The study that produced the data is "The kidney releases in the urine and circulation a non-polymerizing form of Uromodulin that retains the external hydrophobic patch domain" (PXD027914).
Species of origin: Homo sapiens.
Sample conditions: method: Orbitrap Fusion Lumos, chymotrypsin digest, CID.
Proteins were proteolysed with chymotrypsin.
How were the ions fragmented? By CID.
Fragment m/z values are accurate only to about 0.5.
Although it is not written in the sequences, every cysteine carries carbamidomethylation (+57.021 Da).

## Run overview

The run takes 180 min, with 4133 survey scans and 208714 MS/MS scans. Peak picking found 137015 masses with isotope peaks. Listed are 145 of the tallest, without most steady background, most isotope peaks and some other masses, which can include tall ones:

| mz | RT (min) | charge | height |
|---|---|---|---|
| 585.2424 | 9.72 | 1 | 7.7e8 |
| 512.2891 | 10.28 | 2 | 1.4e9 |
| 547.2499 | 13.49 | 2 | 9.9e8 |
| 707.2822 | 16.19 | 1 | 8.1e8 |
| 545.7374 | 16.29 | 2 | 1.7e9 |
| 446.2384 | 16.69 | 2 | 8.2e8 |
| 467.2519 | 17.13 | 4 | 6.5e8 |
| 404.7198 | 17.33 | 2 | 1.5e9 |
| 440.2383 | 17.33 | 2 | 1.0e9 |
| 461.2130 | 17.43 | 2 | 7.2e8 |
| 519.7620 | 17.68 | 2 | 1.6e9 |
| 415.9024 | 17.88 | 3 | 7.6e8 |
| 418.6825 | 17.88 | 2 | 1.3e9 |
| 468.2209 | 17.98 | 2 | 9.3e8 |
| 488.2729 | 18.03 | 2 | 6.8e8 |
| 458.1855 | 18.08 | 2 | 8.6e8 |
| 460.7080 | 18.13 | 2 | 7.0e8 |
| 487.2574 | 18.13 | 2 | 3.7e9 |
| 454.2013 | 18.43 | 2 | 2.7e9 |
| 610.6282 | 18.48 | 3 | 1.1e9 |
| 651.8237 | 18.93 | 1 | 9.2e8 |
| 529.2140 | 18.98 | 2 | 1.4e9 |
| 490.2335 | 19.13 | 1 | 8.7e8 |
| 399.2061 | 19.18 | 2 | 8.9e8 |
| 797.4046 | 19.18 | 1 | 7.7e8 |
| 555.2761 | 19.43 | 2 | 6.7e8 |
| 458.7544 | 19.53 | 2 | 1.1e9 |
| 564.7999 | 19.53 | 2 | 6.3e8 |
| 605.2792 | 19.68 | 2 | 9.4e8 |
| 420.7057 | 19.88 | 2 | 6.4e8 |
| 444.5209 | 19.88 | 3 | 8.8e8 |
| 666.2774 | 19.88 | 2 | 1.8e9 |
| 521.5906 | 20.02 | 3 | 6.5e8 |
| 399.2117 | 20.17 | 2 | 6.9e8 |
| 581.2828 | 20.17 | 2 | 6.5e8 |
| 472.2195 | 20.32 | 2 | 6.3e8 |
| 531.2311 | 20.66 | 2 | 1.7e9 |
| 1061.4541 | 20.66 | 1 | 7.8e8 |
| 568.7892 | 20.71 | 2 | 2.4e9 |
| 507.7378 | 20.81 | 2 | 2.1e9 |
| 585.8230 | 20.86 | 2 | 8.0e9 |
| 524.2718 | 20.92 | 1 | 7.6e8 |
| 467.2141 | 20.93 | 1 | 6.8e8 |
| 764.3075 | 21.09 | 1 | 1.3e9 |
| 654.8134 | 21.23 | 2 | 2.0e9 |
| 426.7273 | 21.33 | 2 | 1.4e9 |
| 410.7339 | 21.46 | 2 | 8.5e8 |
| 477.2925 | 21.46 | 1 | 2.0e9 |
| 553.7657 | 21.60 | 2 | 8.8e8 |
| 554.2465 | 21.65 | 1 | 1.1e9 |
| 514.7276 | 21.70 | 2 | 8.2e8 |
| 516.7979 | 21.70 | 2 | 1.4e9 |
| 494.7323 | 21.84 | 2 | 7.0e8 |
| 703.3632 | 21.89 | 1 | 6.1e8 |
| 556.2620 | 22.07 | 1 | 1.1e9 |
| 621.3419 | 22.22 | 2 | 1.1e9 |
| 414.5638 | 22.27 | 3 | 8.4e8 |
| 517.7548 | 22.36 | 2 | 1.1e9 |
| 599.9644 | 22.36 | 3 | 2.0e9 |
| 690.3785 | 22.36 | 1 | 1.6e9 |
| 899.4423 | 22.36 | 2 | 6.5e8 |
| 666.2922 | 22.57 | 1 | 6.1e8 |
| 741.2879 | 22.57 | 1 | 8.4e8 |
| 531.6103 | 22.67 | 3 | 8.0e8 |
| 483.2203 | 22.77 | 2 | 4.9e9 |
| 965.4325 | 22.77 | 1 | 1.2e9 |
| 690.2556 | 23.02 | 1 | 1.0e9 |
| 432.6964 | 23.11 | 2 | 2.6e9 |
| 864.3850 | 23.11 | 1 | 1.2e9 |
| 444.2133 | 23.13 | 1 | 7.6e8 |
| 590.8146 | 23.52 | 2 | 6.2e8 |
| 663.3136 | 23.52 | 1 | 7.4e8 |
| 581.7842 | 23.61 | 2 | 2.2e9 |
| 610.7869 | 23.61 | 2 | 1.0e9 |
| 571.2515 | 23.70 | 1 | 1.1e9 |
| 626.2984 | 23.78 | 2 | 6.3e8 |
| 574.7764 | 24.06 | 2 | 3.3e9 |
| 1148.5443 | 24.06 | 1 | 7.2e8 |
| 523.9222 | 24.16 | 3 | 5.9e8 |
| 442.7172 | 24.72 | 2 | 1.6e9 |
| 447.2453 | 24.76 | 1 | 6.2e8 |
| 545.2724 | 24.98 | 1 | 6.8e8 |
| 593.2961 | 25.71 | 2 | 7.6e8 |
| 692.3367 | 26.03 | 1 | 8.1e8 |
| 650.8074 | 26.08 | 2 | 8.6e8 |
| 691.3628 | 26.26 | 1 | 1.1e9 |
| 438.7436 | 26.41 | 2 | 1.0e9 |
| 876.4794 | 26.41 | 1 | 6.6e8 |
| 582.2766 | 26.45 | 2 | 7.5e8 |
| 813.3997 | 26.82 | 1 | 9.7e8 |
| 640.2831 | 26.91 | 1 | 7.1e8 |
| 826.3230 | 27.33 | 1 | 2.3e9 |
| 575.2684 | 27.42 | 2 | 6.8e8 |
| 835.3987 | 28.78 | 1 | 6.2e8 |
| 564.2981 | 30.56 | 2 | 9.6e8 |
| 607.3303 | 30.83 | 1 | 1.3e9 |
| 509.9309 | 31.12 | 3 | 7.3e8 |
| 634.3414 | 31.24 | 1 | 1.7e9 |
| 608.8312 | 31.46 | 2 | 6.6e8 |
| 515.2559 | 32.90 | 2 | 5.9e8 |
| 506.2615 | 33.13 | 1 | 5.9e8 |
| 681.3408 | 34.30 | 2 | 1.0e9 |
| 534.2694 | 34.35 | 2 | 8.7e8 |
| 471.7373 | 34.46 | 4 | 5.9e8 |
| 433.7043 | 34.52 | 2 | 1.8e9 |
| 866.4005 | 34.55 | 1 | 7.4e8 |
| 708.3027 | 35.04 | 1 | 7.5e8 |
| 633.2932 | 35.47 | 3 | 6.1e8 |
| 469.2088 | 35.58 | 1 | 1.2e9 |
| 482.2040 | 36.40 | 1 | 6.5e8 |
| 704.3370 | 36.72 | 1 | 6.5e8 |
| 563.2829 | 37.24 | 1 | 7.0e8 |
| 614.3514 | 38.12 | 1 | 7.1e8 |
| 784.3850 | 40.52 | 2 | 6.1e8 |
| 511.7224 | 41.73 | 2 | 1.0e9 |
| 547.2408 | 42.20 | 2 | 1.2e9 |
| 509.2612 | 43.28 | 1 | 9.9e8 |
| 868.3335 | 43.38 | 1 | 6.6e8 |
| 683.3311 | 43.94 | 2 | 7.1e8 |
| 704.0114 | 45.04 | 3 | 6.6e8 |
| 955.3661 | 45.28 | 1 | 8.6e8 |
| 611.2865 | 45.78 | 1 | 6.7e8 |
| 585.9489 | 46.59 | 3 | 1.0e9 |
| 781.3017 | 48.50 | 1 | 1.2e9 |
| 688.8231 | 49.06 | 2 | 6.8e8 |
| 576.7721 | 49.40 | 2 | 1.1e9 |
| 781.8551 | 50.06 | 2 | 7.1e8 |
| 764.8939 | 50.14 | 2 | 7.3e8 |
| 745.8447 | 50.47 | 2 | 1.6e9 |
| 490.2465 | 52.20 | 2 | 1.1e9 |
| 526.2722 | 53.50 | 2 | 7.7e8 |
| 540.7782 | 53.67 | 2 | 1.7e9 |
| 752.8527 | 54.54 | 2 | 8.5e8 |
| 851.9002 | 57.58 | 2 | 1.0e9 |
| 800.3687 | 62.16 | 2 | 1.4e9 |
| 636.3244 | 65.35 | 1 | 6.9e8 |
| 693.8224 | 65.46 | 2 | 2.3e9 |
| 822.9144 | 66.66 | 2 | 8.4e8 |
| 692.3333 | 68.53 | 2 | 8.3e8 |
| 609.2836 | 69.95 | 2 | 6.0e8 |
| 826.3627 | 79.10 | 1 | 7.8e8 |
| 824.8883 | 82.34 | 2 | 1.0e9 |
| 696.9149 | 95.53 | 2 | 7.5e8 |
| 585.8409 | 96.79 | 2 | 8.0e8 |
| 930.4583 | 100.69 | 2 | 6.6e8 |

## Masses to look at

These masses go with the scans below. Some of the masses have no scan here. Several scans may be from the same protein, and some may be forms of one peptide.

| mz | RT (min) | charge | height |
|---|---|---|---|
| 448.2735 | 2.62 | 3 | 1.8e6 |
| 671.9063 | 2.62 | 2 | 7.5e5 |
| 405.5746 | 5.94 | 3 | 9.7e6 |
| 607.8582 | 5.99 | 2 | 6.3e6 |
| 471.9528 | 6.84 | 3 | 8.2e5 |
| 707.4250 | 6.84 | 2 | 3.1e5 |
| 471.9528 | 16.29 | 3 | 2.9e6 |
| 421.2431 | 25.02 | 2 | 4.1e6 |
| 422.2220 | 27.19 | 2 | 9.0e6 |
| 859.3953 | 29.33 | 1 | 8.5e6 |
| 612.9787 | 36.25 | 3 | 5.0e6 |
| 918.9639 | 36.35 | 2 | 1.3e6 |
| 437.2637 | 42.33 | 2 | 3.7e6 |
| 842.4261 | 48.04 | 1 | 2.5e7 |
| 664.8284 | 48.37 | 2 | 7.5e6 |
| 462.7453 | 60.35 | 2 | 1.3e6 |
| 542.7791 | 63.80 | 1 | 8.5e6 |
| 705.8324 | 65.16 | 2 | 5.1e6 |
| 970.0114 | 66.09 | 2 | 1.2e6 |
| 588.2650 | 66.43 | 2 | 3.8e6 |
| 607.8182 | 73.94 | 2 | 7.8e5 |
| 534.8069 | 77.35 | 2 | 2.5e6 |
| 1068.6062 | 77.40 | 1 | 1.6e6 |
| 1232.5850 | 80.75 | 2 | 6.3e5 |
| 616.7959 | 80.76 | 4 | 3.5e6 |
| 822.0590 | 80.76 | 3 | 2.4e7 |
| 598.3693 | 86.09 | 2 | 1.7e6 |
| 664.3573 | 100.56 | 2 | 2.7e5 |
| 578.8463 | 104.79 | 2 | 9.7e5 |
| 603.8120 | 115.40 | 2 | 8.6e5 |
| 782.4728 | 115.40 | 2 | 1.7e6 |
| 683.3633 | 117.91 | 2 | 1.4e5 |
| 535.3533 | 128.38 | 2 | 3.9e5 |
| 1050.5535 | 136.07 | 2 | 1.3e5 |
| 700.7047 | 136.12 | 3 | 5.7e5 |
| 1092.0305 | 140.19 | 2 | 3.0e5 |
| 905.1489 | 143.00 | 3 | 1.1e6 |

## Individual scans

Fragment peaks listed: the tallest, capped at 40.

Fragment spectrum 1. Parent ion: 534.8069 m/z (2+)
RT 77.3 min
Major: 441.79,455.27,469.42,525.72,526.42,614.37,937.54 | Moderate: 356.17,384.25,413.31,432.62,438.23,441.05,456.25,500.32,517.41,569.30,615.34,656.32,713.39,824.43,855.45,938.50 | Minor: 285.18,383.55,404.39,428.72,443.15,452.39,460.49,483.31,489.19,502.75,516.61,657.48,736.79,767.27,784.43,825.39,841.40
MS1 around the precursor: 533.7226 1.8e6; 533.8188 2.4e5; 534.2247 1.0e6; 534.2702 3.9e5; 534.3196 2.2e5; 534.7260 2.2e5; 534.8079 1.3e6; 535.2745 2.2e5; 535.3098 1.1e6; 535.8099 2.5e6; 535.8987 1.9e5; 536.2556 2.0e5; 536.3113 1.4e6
Match: NVAAVNSPALL - 99%
Peak identities: 614.37 y6, 455.27 b5, 525.72 precursor-H2O++, 937.54 b10, 500.32 y5, 824.43 b9, 569.30 b6, 615.34 y6 13C, 413.31 y4, 656.32 b7, 713.39 y7, 456.25 b5 13C, 356.17 b4, 938.50 b10 13C, 438.23 b5-NH3, 855.45 y9, 784.43 y8, 657.48 b7 13C, 825.39 b9 13C, 285.18 b3, 483.31 y5-NH3

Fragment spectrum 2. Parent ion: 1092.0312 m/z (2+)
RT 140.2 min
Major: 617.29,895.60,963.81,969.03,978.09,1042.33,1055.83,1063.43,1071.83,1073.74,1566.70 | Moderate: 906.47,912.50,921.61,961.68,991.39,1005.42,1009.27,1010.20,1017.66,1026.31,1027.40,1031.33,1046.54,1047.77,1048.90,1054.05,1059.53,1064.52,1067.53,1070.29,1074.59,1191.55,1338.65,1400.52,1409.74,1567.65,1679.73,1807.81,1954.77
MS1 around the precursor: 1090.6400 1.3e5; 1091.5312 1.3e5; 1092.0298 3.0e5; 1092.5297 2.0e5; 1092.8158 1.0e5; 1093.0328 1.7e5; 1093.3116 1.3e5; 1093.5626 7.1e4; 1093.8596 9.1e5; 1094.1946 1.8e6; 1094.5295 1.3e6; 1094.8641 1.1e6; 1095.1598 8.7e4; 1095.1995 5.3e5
Match: GACKSIPTCTDFEVIQFPL - 99%
Peak identities: 978.09 b17++, 1566.70 y13, 617.29 y5 or b6, 1063.43 y18++, 1191.55 b11 or y10-NH3, 1567.65 y13 13C, 1679.73 b15 or y14, 1954.77 b17, 1338.65 b12, 1807.81 b16

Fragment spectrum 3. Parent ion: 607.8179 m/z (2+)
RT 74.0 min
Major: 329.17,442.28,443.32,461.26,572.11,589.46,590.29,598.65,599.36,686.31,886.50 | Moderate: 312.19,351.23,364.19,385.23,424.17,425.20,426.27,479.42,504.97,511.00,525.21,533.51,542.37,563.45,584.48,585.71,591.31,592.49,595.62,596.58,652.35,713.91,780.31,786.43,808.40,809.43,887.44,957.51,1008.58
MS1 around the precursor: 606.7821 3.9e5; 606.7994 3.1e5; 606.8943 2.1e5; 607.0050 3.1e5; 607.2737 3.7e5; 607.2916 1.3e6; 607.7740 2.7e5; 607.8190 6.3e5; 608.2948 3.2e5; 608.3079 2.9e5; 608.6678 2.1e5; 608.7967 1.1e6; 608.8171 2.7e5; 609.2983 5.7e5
Match: CPAPILKEVGM - 99%
Peak identities: 598.65 precursor-H2O++, 886.50 y8, 329.17 b3, 426.27 b4, 533.51 b10++, 479.42 y9++, 563.45 y5, 504.97 b9++, 887.44 y8 13C, 652.35 b6, 1008.58 b9, 957.51 y9, 780.31 b7

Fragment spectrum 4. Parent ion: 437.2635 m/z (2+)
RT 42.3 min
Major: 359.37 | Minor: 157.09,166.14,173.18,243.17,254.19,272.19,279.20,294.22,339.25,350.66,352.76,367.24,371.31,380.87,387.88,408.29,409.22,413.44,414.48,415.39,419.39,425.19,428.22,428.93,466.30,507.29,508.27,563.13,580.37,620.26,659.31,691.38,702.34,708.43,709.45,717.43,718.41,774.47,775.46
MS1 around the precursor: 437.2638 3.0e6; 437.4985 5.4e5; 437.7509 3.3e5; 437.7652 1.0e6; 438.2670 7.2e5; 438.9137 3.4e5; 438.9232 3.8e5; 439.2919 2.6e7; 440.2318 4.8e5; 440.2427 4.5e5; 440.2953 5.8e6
Match: VGPLVNKF - 99%
Peak identities: 359.37 y6++, 507.29 y4, 708.43 b7, 717.43 y6, 387.88 y7++, 408.29 y3, 774.47 y7, 428.22 precursor-H2O++, 466.30 b5, 339.25 a4, 367.24 b4, 166.14 y1, 254.19 b3, 620.26 y5, 775.46 y7 13C, 718.41 y6 13C, 508.27 y4 13C, 709.45 b7 13C, 294.22 y2, 580.37 b6, 409.22 y3 13C

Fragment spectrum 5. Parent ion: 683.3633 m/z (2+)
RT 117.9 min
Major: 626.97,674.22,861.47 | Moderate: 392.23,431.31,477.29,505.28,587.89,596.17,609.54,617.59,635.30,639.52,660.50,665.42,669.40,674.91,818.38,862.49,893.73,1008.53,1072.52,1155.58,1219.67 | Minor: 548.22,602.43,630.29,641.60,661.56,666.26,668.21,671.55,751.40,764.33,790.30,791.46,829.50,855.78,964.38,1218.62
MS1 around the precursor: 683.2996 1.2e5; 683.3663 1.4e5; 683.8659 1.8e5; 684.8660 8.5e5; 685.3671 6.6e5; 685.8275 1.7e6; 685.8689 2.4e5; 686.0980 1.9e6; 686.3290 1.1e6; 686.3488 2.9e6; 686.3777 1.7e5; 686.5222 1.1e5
Match: LPFFPESPRYL - 99%
Peak identities: 861.47 y7, 626.97 y10++, 674.22 precursor-H2O++, 862.49 y7 13C, 1008.53 y8, 505.28 b4, 477.29 a4, 635.30 y5, 431.31 y7++, 1155.58 y9, 818.38 b7, 548.22 y4, 764.33 y6, 602.43 b5

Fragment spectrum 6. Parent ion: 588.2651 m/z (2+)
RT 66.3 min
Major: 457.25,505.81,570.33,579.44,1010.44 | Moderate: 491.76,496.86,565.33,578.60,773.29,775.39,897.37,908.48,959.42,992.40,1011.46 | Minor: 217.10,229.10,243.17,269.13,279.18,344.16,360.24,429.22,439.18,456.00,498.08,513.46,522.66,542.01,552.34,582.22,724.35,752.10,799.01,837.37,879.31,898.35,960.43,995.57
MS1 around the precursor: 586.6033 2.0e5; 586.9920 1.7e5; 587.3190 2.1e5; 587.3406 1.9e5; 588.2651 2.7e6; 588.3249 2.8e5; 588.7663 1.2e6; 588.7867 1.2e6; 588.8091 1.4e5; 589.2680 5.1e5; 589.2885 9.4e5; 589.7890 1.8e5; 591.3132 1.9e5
Match: TDGELHEDLF - 90%
Peak identities: 1010.44 b9, 579.44 precursor-H2O++, 505.81 b9++, 1011.46 b9 13C, 496.86 b9-H2O++, 897.37 b8, 959.42 y8, 773.29 y6, 992.40 b9-H2O, 960.43 y8 13C, 217.10 b2, 279.18 y2, 898.35 b8 13C, 879.31 b8-H2O

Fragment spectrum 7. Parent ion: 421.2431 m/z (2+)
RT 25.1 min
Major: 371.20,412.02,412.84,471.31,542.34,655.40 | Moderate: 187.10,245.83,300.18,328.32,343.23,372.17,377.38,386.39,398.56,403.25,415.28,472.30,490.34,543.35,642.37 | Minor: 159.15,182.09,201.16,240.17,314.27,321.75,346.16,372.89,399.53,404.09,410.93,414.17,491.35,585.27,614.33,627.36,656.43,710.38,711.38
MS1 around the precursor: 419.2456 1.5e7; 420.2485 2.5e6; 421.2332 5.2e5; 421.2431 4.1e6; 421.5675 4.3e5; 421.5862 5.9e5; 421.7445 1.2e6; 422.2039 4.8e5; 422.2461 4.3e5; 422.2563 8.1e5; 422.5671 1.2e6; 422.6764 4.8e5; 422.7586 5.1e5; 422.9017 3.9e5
Match: GELAPKNL - 99%
Peak identities: 412.02 precursor-H2O++, 471.31 y4, 371.20 b4, 542.34 y5, 655.40 y6, 300.18 b3, 187.10 b2, 328.32 y6++, 372.17 b4 13C, 543.35 y5 13C, 472.30 y4 13C, 343.23 a4, 656.43 y6 13C, 710.38 b7, 159.15 a2, 711.38 b7 13C

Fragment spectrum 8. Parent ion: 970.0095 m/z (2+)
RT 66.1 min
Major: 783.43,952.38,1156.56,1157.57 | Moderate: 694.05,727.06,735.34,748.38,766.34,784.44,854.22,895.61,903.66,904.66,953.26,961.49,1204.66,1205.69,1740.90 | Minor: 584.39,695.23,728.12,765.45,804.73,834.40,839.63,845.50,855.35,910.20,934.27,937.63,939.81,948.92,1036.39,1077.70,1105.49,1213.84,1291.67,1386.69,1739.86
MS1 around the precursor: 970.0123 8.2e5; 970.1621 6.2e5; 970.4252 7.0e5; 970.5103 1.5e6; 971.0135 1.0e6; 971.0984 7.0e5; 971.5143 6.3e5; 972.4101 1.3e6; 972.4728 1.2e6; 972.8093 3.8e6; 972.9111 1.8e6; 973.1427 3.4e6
Match: AKPSLSAQPGPAVSSGGDVTL - 99%
Peak identities: 1156.56 y13, 783.43 b8, 1157.57 y13 13C, 854.22 b19++, 766.34 b8-NH3, 904.66 b20++, 1204.66 b13, 784.44 b8 13C, 1205.69 b13 13C, 735.34 y8, 1740.90 y19 13C, 1739.86 y19, 584.39 b6, 937.63 b10, 765.45 b8-H2O, 1077.70 a12, 834.40 y9, 1105.49 b12, 1291.67 b14

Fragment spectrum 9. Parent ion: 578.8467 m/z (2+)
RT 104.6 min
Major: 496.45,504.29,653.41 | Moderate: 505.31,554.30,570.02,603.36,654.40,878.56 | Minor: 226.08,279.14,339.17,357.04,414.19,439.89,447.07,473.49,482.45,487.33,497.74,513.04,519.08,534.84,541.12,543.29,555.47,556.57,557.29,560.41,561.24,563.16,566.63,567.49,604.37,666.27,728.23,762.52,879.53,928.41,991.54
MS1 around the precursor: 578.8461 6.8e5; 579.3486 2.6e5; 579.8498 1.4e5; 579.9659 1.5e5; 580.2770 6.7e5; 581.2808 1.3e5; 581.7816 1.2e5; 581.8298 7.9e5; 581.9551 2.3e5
Match: RGALGVVPQLF - 90%
Peak identities: 496.45 b10++, 653.41 b7, 504.29 y4, 878.56 b9, 570.02 precursor-H2O++, 654.40 b7 13C, 554.30 b6, 603.36 y5, 505.31 y4 13C, 439.89 b9++, 279.14 y2, 879.53 b9 13C, 555.47 b6 13C, 991.54 b10, 604.37 y5 13C

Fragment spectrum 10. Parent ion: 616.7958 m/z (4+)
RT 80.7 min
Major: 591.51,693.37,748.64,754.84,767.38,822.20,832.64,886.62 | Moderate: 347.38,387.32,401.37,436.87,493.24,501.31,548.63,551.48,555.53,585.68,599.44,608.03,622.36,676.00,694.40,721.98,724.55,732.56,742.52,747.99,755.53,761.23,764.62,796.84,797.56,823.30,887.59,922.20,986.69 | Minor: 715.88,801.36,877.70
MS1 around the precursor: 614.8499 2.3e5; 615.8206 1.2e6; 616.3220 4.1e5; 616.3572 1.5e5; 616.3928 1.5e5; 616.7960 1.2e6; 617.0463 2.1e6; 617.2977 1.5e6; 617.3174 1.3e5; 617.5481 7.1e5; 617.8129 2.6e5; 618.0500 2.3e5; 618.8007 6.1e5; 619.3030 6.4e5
Match: DSVDREVAEIRQEDEAEKAAGF - 99%
Peak identities: 886.62 b15++, 767.38 b21+++, 591.51 b15+++, 832.64 y15++, 822.20 y8 or b14++, 754.84 y20+++, 693.37 y7, 721.98 y19+++, 986.69 b17++, 493.24 y5, 922.20 b16++, 764.62 b13++, 755.53 b13-H2O++, 732.56 y13++, 676.00 y12++, 796.84 y14++, 622.36 y6, 436.87 b8++, 694.40 y7 13C, 401.37 b7++, 555.53 y15+++, 501.31 b9++, 801.36 b7

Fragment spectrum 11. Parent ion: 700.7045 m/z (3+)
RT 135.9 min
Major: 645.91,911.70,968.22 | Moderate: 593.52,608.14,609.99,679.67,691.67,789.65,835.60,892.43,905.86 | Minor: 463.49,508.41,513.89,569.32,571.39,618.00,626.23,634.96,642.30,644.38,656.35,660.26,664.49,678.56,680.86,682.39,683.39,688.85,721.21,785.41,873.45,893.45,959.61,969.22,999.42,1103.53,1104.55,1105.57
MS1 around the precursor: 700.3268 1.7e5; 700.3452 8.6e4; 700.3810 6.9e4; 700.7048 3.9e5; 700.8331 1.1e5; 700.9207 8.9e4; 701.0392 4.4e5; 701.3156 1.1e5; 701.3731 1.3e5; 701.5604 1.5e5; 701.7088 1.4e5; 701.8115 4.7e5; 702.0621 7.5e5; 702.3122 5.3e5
Match: RTASVIIALTDGELHEDLF - 99%
Peak identities: 968.22 b18++, 911.70 b17++, 645.91 b18+++, 789.65 b15++, 608.14 b17+++, 721.21 b14++, 664.49 b13++, 513.89 b10++, 463.49 b9++, 571.39 b11++, 660.26 y5, 642.30 y5-H2O

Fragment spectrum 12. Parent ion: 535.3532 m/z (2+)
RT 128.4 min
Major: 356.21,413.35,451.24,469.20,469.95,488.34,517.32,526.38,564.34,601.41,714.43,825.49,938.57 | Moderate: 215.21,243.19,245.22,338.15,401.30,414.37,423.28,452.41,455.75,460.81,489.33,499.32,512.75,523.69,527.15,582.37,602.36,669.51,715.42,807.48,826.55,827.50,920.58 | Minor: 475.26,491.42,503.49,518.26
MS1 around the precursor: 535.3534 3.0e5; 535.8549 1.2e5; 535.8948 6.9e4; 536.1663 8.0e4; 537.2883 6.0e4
Match: ELIIISRLL - 99%
Peak identities: 601.41 y5, 488.34 y4, 714.43 y6, 469.95 b8++, 825.49 b7, 526.38 precursor-H2O++, 451.24 b4-H2O, 938.57 b8, 469.20 b4, 564.34 b5-H2O, 356.21 b3, 413.35 b7++, 582.37 b5, 602.36 y5 13C, 401.30 y3, 243.19 b2, 807.48 b7-H2O, 827.50 y7, 245.22 y2, 338.15 b3-H2O, 715.42 y6 13C, 669.51 b6, 920.58 b8-H2O, 826.55 b7 13C, 489.33 y4 13C, 452.41 b4-H2O 13C, 215.21 a2

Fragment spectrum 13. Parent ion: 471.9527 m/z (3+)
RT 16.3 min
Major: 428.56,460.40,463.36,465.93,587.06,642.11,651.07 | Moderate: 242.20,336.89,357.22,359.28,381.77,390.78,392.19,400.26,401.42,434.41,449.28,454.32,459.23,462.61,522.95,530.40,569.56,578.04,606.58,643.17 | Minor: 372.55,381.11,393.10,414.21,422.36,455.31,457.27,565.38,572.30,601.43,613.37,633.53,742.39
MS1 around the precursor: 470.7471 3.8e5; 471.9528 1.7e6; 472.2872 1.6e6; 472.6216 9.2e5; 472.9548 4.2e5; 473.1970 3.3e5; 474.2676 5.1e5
Match: IQKKDEAAAKKAL - 99%
Peak identities: 587.06 y11++, 651.07 y12++, 428.56 b12+++, 465.93 precursor-H2O+++, 642.11 b12++, 522.95 y10++, 336.89 y7++, 606.58 b11++, 459.23 y4 or y9++, 530.40 y5, 242.20 b2, 742.39 b6, 601.43 y6, 613.37 b5

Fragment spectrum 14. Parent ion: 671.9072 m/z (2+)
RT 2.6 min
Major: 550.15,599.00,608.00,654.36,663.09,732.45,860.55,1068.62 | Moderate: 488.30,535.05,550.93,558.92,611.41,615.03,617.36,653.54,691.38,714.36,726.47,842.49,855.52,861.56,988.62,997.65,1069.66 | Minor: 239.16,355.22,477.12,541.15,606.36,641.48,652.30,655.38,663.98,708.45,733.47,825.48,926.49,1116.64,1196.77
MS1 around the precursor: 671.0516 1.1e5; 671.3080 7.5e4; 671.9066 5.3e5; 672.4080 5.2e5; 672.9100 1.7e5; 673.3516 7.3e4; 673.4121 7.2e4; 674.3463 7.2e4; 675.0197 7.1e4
Match: LIQKKDEAAAKK - 99%
Peak identities: 663.09 precursor-H2O++, 599.00 b11++, 860.55 y8, 1068.62 b10, 732.45 y7, 988.62 y9, 617.36 y6, 558.92 y10++, 726.47 b6, 842.49 y8-H2O, 535.05 b10++, 714.36 y7-H2O, 488.30 y5, 1069.66 b10 13C, 855.52 b7, 861.56 y8 13C, 611.41 b5, 997.65 b9, 926.49 b8, 733.47 y7 13C, 355.22 b3, 1116.64 y10, 708.45 b6-H2O, 1196.77 b11, 606.36 y11-H2O++

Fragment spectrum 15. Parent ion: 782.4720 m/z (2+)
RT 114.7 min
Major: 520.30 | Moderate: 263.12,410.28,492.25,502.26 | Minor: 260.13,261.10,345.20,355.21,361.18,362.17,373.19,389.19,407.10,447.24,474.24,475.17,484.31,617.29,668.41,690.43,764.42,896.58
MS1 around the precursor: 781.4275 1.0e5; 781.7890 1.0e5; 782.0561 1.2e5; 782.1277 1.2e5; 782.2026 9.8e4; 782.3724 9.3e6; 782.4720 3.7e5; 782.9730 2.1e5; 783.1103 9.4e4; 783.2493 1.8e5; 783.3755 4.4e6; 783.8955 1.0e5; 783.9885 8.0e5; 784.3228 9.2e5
Match: LKMFAKELKLVFP - 30%; alternatively ALPSSLVPLEKPVTL - 20%
Peak identities (best match): 520.30 b4, 502.26 b4-H2O, 492.25 a4, 263.12 y2, 475.17 y4, 362.17 y3, 373.19 b3, 355.21 b3-H2O, 345.20 a3

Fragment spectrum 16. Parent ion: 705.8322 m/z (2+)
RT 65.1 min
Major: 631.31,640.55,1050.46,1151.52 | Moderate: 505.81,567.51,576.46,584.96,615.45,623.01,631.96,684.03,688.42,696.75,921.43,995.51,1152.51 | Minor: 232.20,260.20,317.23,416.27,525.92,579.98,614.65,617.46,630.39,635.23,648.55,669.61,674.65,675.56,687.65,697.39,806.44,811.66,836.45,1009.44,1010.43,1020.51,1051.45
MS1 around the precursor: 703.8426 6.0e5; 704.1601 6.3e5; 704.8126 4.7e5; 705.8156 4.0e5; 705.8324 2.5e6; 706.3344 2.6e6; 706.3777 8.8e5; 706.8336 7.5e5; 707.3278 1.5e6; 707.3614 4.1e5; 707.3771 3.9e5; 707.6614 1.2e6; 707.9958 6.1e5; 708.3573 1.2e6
Match: CVGVKDFN[+0.9840]ETQL - 98%
Peak identities: 640.55 b11++, 1151.52 y10 or b10, 631.31 a6 or b11-H2O++, 1050.46 b9, 567.51 y10-H2O++ or b10-H2O++, 576.46 y10++ or b10++, 696.75 precursor-H2O++, 995.51 y8, 921.43 b8, 260.20 y2 or b2, 806.44 b7, 416.27 b4, 1051.45 b9 13C, 525.92 b9++, 232.20 a2, 317.23 b3

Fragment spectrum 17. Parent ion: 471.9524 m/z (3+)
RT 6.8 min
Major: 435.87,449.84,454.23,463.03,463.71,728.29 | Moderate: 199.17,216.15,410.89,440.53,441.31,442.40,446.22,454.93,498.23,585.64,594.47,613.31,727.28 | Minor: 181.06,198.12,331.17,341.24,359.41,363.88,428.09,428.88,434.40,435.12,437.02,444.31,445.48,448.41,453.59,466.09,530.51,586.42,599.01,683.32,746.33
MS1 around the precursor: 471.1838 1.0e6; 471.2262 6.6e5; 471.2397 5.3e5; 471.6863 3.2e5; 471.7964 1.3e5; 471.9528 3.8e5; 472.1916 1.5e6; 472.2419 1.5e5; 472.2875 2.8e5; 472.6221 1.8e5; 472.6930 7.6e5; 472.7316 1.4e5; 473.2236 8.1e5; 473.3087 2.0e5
Match: IQKKDEAAAKKAL - 55%
Peak identities: 449.84 y9-H2O++, 442.40 y4-NH3 or b8++, 613.31 b5, 498.23 b4, 331.17 y3, 466.09 precursor-H2O+++, 530.51 y5

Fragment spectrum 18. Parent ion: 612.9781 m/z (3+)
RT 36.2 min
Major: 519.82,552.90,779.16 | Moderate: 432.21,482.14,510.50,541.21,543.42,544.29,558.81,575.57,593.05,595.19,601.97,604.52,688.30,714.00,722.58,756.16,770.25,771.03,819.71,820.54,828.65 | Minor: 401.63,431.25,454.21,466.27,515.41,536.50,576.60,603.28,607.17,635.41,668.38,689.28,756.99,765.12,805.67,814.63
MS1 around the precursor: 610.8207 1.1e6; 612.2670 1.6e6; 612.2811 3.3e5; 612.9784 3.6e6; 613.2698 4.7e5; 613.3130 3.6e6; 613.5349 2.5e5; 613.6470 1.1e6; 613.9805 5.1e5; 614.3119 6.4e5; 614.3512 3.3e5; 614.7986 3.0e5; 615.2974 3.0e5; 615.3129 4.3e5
Match: SEREAN[+0.9840]RSRDLGAIVY - 98%
Peak identities: 552.90 b15+++, 519.82 b14+++, 779.16 b14++, 575.57 y10++, 828.65 b15++, 601.97 b10++, 688.30 b6, 482.14 b13+++, 541.21 y14+++, 544.29 b9++, 722.58 b13++, 607.17 precursor-H2O+++, 668.38 y12++, 466.27 b8++, 689.28 b6 13C, 635.41 y6

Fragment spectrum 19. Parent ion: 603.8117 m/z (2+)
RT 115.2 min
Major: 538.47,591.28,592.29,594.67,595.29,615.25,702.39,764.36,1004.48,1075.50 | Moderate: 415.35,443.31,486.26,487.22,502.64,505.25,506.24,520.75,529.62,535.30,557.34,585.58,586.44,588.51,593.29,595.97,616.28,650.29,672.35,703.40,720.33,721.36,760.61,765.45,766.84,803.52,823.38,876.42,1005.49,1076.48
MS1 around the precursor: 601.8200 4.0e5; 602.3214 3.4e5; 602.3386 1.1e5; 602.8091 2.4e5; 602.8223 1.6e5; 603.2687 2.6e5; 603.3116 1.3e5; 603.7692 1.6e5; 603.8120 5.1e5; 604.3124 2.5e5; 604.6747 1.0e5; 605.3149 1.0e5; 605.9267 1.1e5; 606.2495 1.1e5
Match: VFPVNDGFQAL - 99%
Peak identities: 594.67 precursor-H2O++, 764.36 y7, 1004.48 b9, 1075.50 b10, 443.31 b4, 876.42 b8, 557.34 b5, 650.29 y6, 415.35 a4, 672.35 b6, 1076.48 b10 13C, 535.30 y5, 1005.49 b9 13C, 765.45 y7 13C

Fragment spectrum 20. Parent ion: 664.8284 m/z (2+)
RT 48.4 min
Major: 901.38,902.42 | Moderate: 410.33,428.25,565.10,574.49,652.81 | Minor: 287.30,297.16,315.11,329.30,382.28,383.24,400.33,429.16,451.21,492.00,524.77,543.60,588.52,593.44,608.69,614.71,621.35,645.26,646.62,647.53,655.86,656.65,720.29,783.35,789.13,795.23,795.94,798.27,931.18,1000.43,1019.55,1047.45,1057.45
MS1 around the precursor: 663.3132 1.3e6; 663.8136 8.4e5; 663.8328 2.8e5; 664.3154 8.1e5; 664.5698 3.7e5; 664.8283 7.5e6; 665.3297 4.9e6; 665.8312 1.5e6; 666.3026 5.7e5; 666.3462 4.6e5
Match: LSAGVPEEHVQY - 99%
Peak identities: 901.38 y7, 902.42 y7 13C, 428.25 b5, 574.49 b11++, 410.33 b5-H2O, 400.33 a5, 655.86 precursor-H2O++, 1057.45 y9, 1000.43 y8, 329.30 b4, 429.16 b5 13C, 1019.55 b10, 783.35 b8

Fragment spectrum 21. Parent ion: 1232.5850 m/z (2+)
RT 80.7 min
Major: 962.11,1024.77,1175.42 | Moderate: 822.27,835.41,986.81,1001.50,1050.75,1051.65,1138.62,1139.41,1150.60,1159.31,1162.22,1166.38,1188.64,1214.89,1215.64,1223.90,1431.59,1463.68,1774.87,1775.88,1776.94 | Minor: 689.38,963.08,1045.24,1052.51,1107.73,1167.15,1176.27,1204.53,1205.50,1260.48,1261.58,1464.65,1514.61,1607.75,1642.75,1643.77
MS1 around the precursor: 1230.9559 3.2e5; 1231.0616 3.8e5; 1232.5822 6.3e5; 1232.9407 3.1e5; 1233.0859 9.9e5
Match: DSVDREVAEIRQEDEAEKAAGF - 90%
Peak identities: 1175.42 y21++, 1024.77 y18++, 822.27 y8, 1001.50 b9, 1223.90 precursor-H2O++, 1463.68 y13, 1050.75 b18++, 1464.65 y13 13C, 1643.77 b14 13C, 1642.75 b14

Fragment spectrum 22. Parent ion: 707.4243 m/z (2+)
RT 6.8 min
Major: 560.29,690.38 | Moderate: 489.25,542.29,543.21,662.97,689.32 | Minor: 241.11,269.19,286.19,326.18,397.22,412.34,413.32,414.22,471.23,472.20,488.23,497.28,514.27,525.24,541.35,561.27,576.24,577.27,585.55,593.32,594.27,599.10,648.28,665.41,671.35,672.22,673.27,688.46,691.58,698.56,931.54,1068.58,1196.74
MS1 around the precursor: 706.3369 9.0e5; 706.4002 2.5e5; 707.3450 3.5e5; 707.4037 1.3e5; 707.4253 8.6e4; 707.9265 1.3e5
Relative to scan 14, this peptide measures about 71.03 Da heavier. Recurring here: scan 14's b10 and b11. Shifted by that mass: scan 14's y8 to 931.54 (y9 here).
Match: LIQKKDEAAAKKA - 99%
Peak identities: 542.29 y6-NH3, 662.97 b12++, 488.23 y5, 1068.58 b10, 593.32 b5-H2O, 541.35 y6-H2O, 931.54 y9, 471.23 y5-NH3, 1196.74 b11, 671.35 y7-NH3

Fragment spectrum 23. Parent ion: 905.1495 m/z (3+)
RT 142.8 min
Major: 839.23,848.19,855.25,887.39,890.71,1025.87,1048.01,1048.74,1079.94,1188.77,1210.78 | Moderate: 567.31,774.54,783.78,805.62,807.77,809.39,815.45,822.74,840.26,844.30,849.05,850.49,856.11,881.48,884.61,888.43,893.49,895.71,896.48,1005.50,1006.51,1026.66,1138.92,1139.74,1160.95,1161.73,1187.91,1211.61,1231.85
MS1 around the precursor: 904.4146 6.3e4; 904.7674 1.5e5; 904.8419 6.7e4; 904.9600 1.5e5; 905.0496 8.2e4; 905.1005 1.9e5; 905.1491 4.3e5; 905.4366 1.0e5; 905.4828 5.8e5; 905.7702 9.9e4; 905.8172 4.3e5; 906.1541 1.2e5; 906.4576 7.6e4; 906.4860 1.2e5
Match: RSKN[+0.9840]ITILELPDEVVVPPGVTN[+0.9840]SSF - 30%; alternatively RLPETELGEYSLGGYSISFLKQLI - 10%
Peak identities (best match): 855.25 b15++, 1079.94 b20++, 895.71 b16-H2O++, 809.39 y8, 1005.50 y10, 805.62 b14++, 1006.51 y10 13C, 1187.91 b22++

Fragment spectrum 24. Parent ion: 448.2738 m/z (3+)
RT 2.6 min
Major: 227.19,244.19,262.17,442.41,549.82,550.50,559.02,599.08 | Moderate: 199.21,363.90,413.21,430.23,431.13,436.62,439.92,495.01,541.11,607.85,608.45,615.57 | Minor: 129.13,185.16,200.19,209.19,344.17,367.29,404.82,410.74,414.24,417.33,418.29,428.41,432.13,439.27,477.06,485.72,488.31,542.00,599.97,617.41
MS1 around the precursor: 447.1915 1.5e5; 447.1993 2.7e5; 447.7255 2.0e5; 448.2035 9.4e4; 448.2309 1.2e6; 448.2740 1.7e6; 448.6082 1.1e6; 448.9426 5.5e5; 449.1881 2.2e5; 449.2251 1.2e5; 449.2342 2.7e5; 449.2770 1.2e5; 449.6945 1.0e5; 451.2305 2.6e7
Same neutral mass as scan 14, at another charge and at about the same time. The peaks in common include that scan's b11++, y5, y6 and y10++.
Match: LIQKKDEAAAKK - 99%
Peak identities: 442.41 precursor-H2O+++, 599.08 b11++, 227.19 b2, 559.02 y10++, 431.13 y8++, 199.21 a2, 615.57 y11++, 363.90 b6++, 495.01 y9++, 417.33 y4, 488.31 y5, 428.41 b7++, 617.41 y6

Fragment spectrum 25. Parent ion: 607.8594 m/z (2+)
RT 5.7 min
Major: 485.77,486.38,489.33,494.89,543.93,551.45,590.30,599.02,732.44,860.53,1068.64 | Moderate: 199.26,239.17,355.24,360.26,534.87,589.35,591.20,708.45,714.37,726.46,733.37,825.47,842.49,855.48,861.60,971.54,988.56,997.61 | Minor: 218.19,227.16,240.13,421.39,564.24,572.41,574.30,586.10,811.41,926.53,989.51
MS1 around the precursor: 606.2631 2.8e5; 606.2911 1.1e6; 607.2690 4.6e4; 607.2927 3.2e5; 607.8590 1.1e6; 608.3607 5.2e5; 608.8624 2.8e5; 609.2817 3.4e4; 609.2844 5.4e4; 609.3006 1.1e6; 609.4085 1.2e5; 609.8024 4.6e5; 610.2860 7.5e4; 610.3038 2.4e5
Relative to scan 24, this peptide measures about 128.10 Da lighter. Recurring here: scan 24's b2. Shifted by that mass, divided by the ion's charge: scan 24's b11++ to 534.87 (b10++ here), y5 to 360.26 (y4 here), y6 to 489.33 (y5 here), y10++ to 494.89 (y9++ here), y11++ to 551.45 (y10++ here).
Match: LIQKKDEAAAK - 99%
Peak identities: 599.02 precursor-H2O++, 732.44 y7, 860.53 y8, 494.89 y9++, 489.33 y5, 1068.64 b10, 551.45 y10++, 988.56 y9, 726.46 b6, 360.26 y4, 842.49 y8-H2O, 855.48 b7, 355.24 b3, 997.61 b9, 971.54 y9-NH3, 199.26 a2, 733.37 y7 13C, 534.87 b10++, 714.37 y7-H2O, 861.60 y8 13C, 708.45 b6-H2O, 926.53 b8, 218.19 y2, 227.16 b2, 989.51 y9 13C

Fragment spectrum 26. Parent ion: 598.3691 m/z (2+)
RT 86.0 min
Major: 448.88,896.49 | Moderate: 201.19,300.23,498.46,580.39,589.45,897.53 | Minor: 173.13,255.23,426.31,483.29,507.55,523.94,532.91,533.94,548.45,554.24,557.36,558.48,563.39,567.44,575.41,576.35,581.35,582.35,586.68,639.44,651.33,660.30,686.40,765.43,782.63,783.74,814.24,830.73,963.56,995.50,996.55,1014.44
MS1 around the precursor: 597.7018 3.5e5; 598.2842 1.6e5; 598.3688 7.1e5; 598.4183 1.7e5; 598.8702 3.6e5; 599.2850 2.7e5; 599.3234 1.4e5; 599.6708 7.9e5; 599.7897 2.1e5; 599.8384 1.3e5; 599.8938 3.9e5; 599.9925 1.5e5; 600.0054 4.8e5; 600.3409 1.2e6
Match: SLVPLEKPVTL - 99%
Peak identities: 896.49 y8, 448.88 y8++, 897.53 y8 13C, 589.45 precursor-H2O++, 300.23 b3, 498.46 y9++, 201.19 b2, 995.50 y9, 963.56 b9, 173.13 a2, 639.44 b6, 996.55 y9 13C, 557.36 y5, 686.40 y6

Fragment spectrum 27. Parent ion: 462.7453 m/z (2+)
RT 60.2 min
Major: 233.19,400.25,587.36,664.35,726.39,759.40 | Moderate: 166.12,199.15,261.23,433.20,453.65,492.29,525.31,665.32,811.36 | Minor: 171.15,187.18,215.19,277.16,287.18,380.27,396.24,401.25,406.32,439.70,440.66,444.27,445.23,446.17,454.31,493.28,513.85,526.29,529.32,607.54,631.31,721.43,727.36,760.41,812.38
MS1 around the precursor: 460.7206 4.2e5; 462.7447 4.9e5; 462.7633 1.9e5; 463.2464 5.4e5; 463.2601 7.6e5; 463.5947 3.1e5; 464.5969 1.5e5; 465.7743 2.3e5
Match: IFGDPTKF - 98%
Peak identities: 664.35 y6, 759.40 b7, 233.19 a2, 261.23 b2, 492.29 y4, 665.32 y6 13C, 433.20 b4, 811.36 y7, 453.65 precursor-H2O++, 166.12 y1, 760.41 b7 13C, 631.31 b6, 406.32 y7++, 493.28 y4 13C, 812.38 y7 13C, 277.16 y2-NH3

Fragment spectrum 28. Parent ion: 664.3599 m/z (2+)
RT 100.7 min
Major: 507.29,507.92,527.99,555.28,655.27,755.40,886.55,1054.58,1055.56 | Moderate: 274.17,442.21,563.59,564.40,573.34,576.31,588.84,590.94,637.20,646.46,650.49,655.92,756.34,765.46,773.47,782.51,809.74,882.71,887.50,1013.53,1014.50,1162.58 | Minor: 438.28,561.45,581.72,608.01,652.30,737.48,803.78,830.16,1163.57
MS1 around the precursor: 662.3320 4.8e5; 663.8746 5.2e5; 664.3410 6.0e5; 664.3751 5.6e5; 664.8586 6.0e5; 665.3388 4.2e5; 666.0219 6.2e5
Compared with scan 3, the neutral mass is about 113.08 Da heavier. Shared peaks include scan 3's y8. Moved by the same mass, divided by the ion's charge: that scan's b3 to 442.21 (b4 here), b6 to 765.46 (b7 here), b9++ to 561.45 (b10++ here).
Match: LCPAPILKEVGM - 95%; alternatively LCPAIPLKEVGM - 5%
Peak identities (best match): 1054.58 y10, 527.99 y10++, 1055.56 y10 13C, 886.55 y8, 655.27 precursor-H2O++, 274.17 b2, 887.50 y8 13C, 442.21 b4, 765.46 b7, 652.30 b6, 608.01 y11++, 737.48 a7, 561.45 b10++

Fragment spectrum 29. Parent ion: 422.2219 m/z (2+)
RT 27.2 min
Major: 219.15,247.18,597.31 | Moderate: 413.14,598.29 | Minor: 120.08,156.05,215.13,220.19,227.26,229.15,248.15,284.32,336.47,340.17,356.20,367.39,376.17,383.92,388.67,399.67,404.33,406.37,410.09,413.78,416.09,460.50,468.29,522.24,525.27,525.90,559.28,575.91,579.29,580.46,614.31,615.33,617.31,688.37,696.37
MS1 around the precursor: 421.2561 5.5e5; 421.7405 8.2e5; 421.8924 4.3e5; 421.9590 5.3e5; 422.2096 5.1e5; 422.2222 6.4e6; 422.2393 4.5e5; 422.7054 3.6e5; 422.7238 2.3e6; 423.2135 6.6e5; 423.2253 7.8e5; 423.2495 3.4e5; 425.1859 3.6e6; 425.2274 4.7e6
Match: FVEQLAH - 99%
Peak identities: 597.31 y5, 219.15 a2, 247.18 b2, 598.29 y5 13C, 413.14 precursor-H2O++, 579.29 y5-H2O, 468.29 y4, 376.17 b3, 340.17 y3, 229.15 b2-H2O, 696.37 y6, 227.26 y2, 580.46 y5-H2O 13C, 617.31 b5, 156.05 y1, 688.37 b6

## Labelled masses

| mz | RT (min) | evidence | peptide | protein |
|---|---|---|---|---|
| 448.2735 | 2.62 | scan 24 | LIQKKDEAAAKK | SLC2A5 |
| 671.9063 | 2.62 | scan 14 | LIQKKDEAAAKK | SLC2A5 |
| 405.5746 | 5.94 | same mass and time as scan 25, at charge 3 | LIQKKDEAAAK | SLC2A5 |
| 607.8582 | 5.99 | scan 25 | LIQKKDEAAAK | SLC2A5 |
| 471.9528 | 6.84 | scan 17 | IQKKDEAAAKKAL (uncertain) | SLC2A5, if the peptide is right |
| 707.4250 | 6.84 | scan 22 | LIQKKDEAAAKKA | SLC2A5 |
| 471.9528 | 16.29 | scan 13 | IQKKDEAAAKKAL | SLC2A5 |
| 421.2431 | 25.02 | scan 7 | GELAPKNL | SLC2A5 (or a close relative) |
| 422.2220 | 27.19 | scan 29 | FVEQLAH | ANTXR1 |
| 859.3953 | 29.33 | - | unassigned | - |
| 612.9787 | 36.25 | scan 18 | SEREAN[+0.9840]RSRDLGAIVY | ANTXR1 |
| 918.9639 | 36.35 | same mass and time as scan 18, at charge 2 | SEREAN[+0.9840]RSRDLGAIVY | ANTXR1 |
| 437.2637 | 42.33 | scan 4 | VGPLVNKF | SLC2A5 |
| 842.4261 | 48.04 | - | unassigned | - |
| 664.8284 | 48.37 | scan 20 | LSAGVPEEHVQY | SLC2A5 |
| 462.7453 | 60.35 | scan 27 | IFGDPTKF | CTNS |
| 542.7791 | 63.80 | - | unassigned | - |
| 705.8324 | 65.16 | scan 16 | CVGVKDFN[+0.9840]ETQL | ANTXR1 |
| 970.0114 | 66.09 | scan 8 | AKPSLSAQPGPAVSSGGDVTL | GP6 |
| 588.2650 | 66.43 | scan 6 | TDGELHEDLF | ANTXR1 |
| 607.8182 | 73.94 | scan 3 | CPAPILKEVGM | ANTXR1 |
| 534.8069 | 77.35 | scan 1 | NVAAVNSPALL | SLC2A5 |
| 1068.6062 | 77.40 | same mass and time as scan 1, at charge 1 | NVAAVNSPALL | SLC2A5 |
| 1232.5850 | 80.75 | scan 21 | DSVDREVAEIRQEDEAEKAAGF | SLC2A5 |
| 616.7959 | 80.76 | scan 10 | DSVDREVAEIRQEDEAEKAAGF | SLC2A5 |
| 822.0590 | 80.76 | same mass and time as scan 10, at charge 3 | DSVDREVAEIRQEDEAEKAAGF | SLC2A5 |
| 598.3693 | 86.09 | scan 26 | SLVPLEKPVTL | GP6 |
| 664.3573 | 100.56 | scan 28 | LCPAPILKEVGM | ANTXR1 |
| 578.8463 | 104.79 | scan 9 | RGALGVVPQLF | SLC2A5 |
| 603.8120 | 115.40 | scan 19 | VFPVNDGFQAL | ANTXR1 |
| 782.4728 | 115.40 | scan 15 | LKMFAKELKLVFP (only a guess) | - |
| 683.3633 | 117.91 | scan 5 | LPFFPESPRYL | SLC2A5 |
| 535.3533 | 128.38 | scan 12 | ELIIISRLL | SLC2A5 |
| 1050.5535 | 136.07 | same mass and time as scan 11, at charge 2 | RTASVIIALTDGELHEDLF | ANTXR1 |
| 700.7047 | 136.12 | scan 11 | RTASVIIALTDGELHEDLF | ANTXR1 |
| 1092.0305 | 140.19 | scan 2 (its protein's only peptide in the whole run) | GACKSIPTCTDFEVIQFPL | SPARCL1 (rests on one peptide) |
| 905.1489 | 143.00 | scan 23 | RSKN[+0.9840]ITILELPDEVVVPPGVTN[+0.9840]SSF (only a guess) | CTNS, if the peptide is right |

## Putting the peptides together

- Scans 1, 4, 5, 7, 9, 10, 12, 13, 14, 20, 21, 22, 24 and 25: 12 peptides of Solute carrier family 2, facilitated glucose transporter member 5 (SLC2A5, P22732). These scans cover residues 35-45, 89-96, 126-134, 151-169, 210-234, 241-262 and 305-316 of its 501 residues. 1 of the peptides could also come from a close relative. Scan 17 may belong here too.
- Scans 3, 6, 11, 16, 18, 19, 28 and 29: 8 peptides of Anthrax toxin receptor 1 (ANTXR1, Q9H6X2). These scans cover residues 65-71, 140-158, 161-188, 198-208 and 280-291 of its 564 residues.
- Scans 8 and 26: 2 peptides of Platelet glycoprotein VI (GP6, Q9HCN6). These scans cover residues 36-46 and 112-132 of its 339 residues.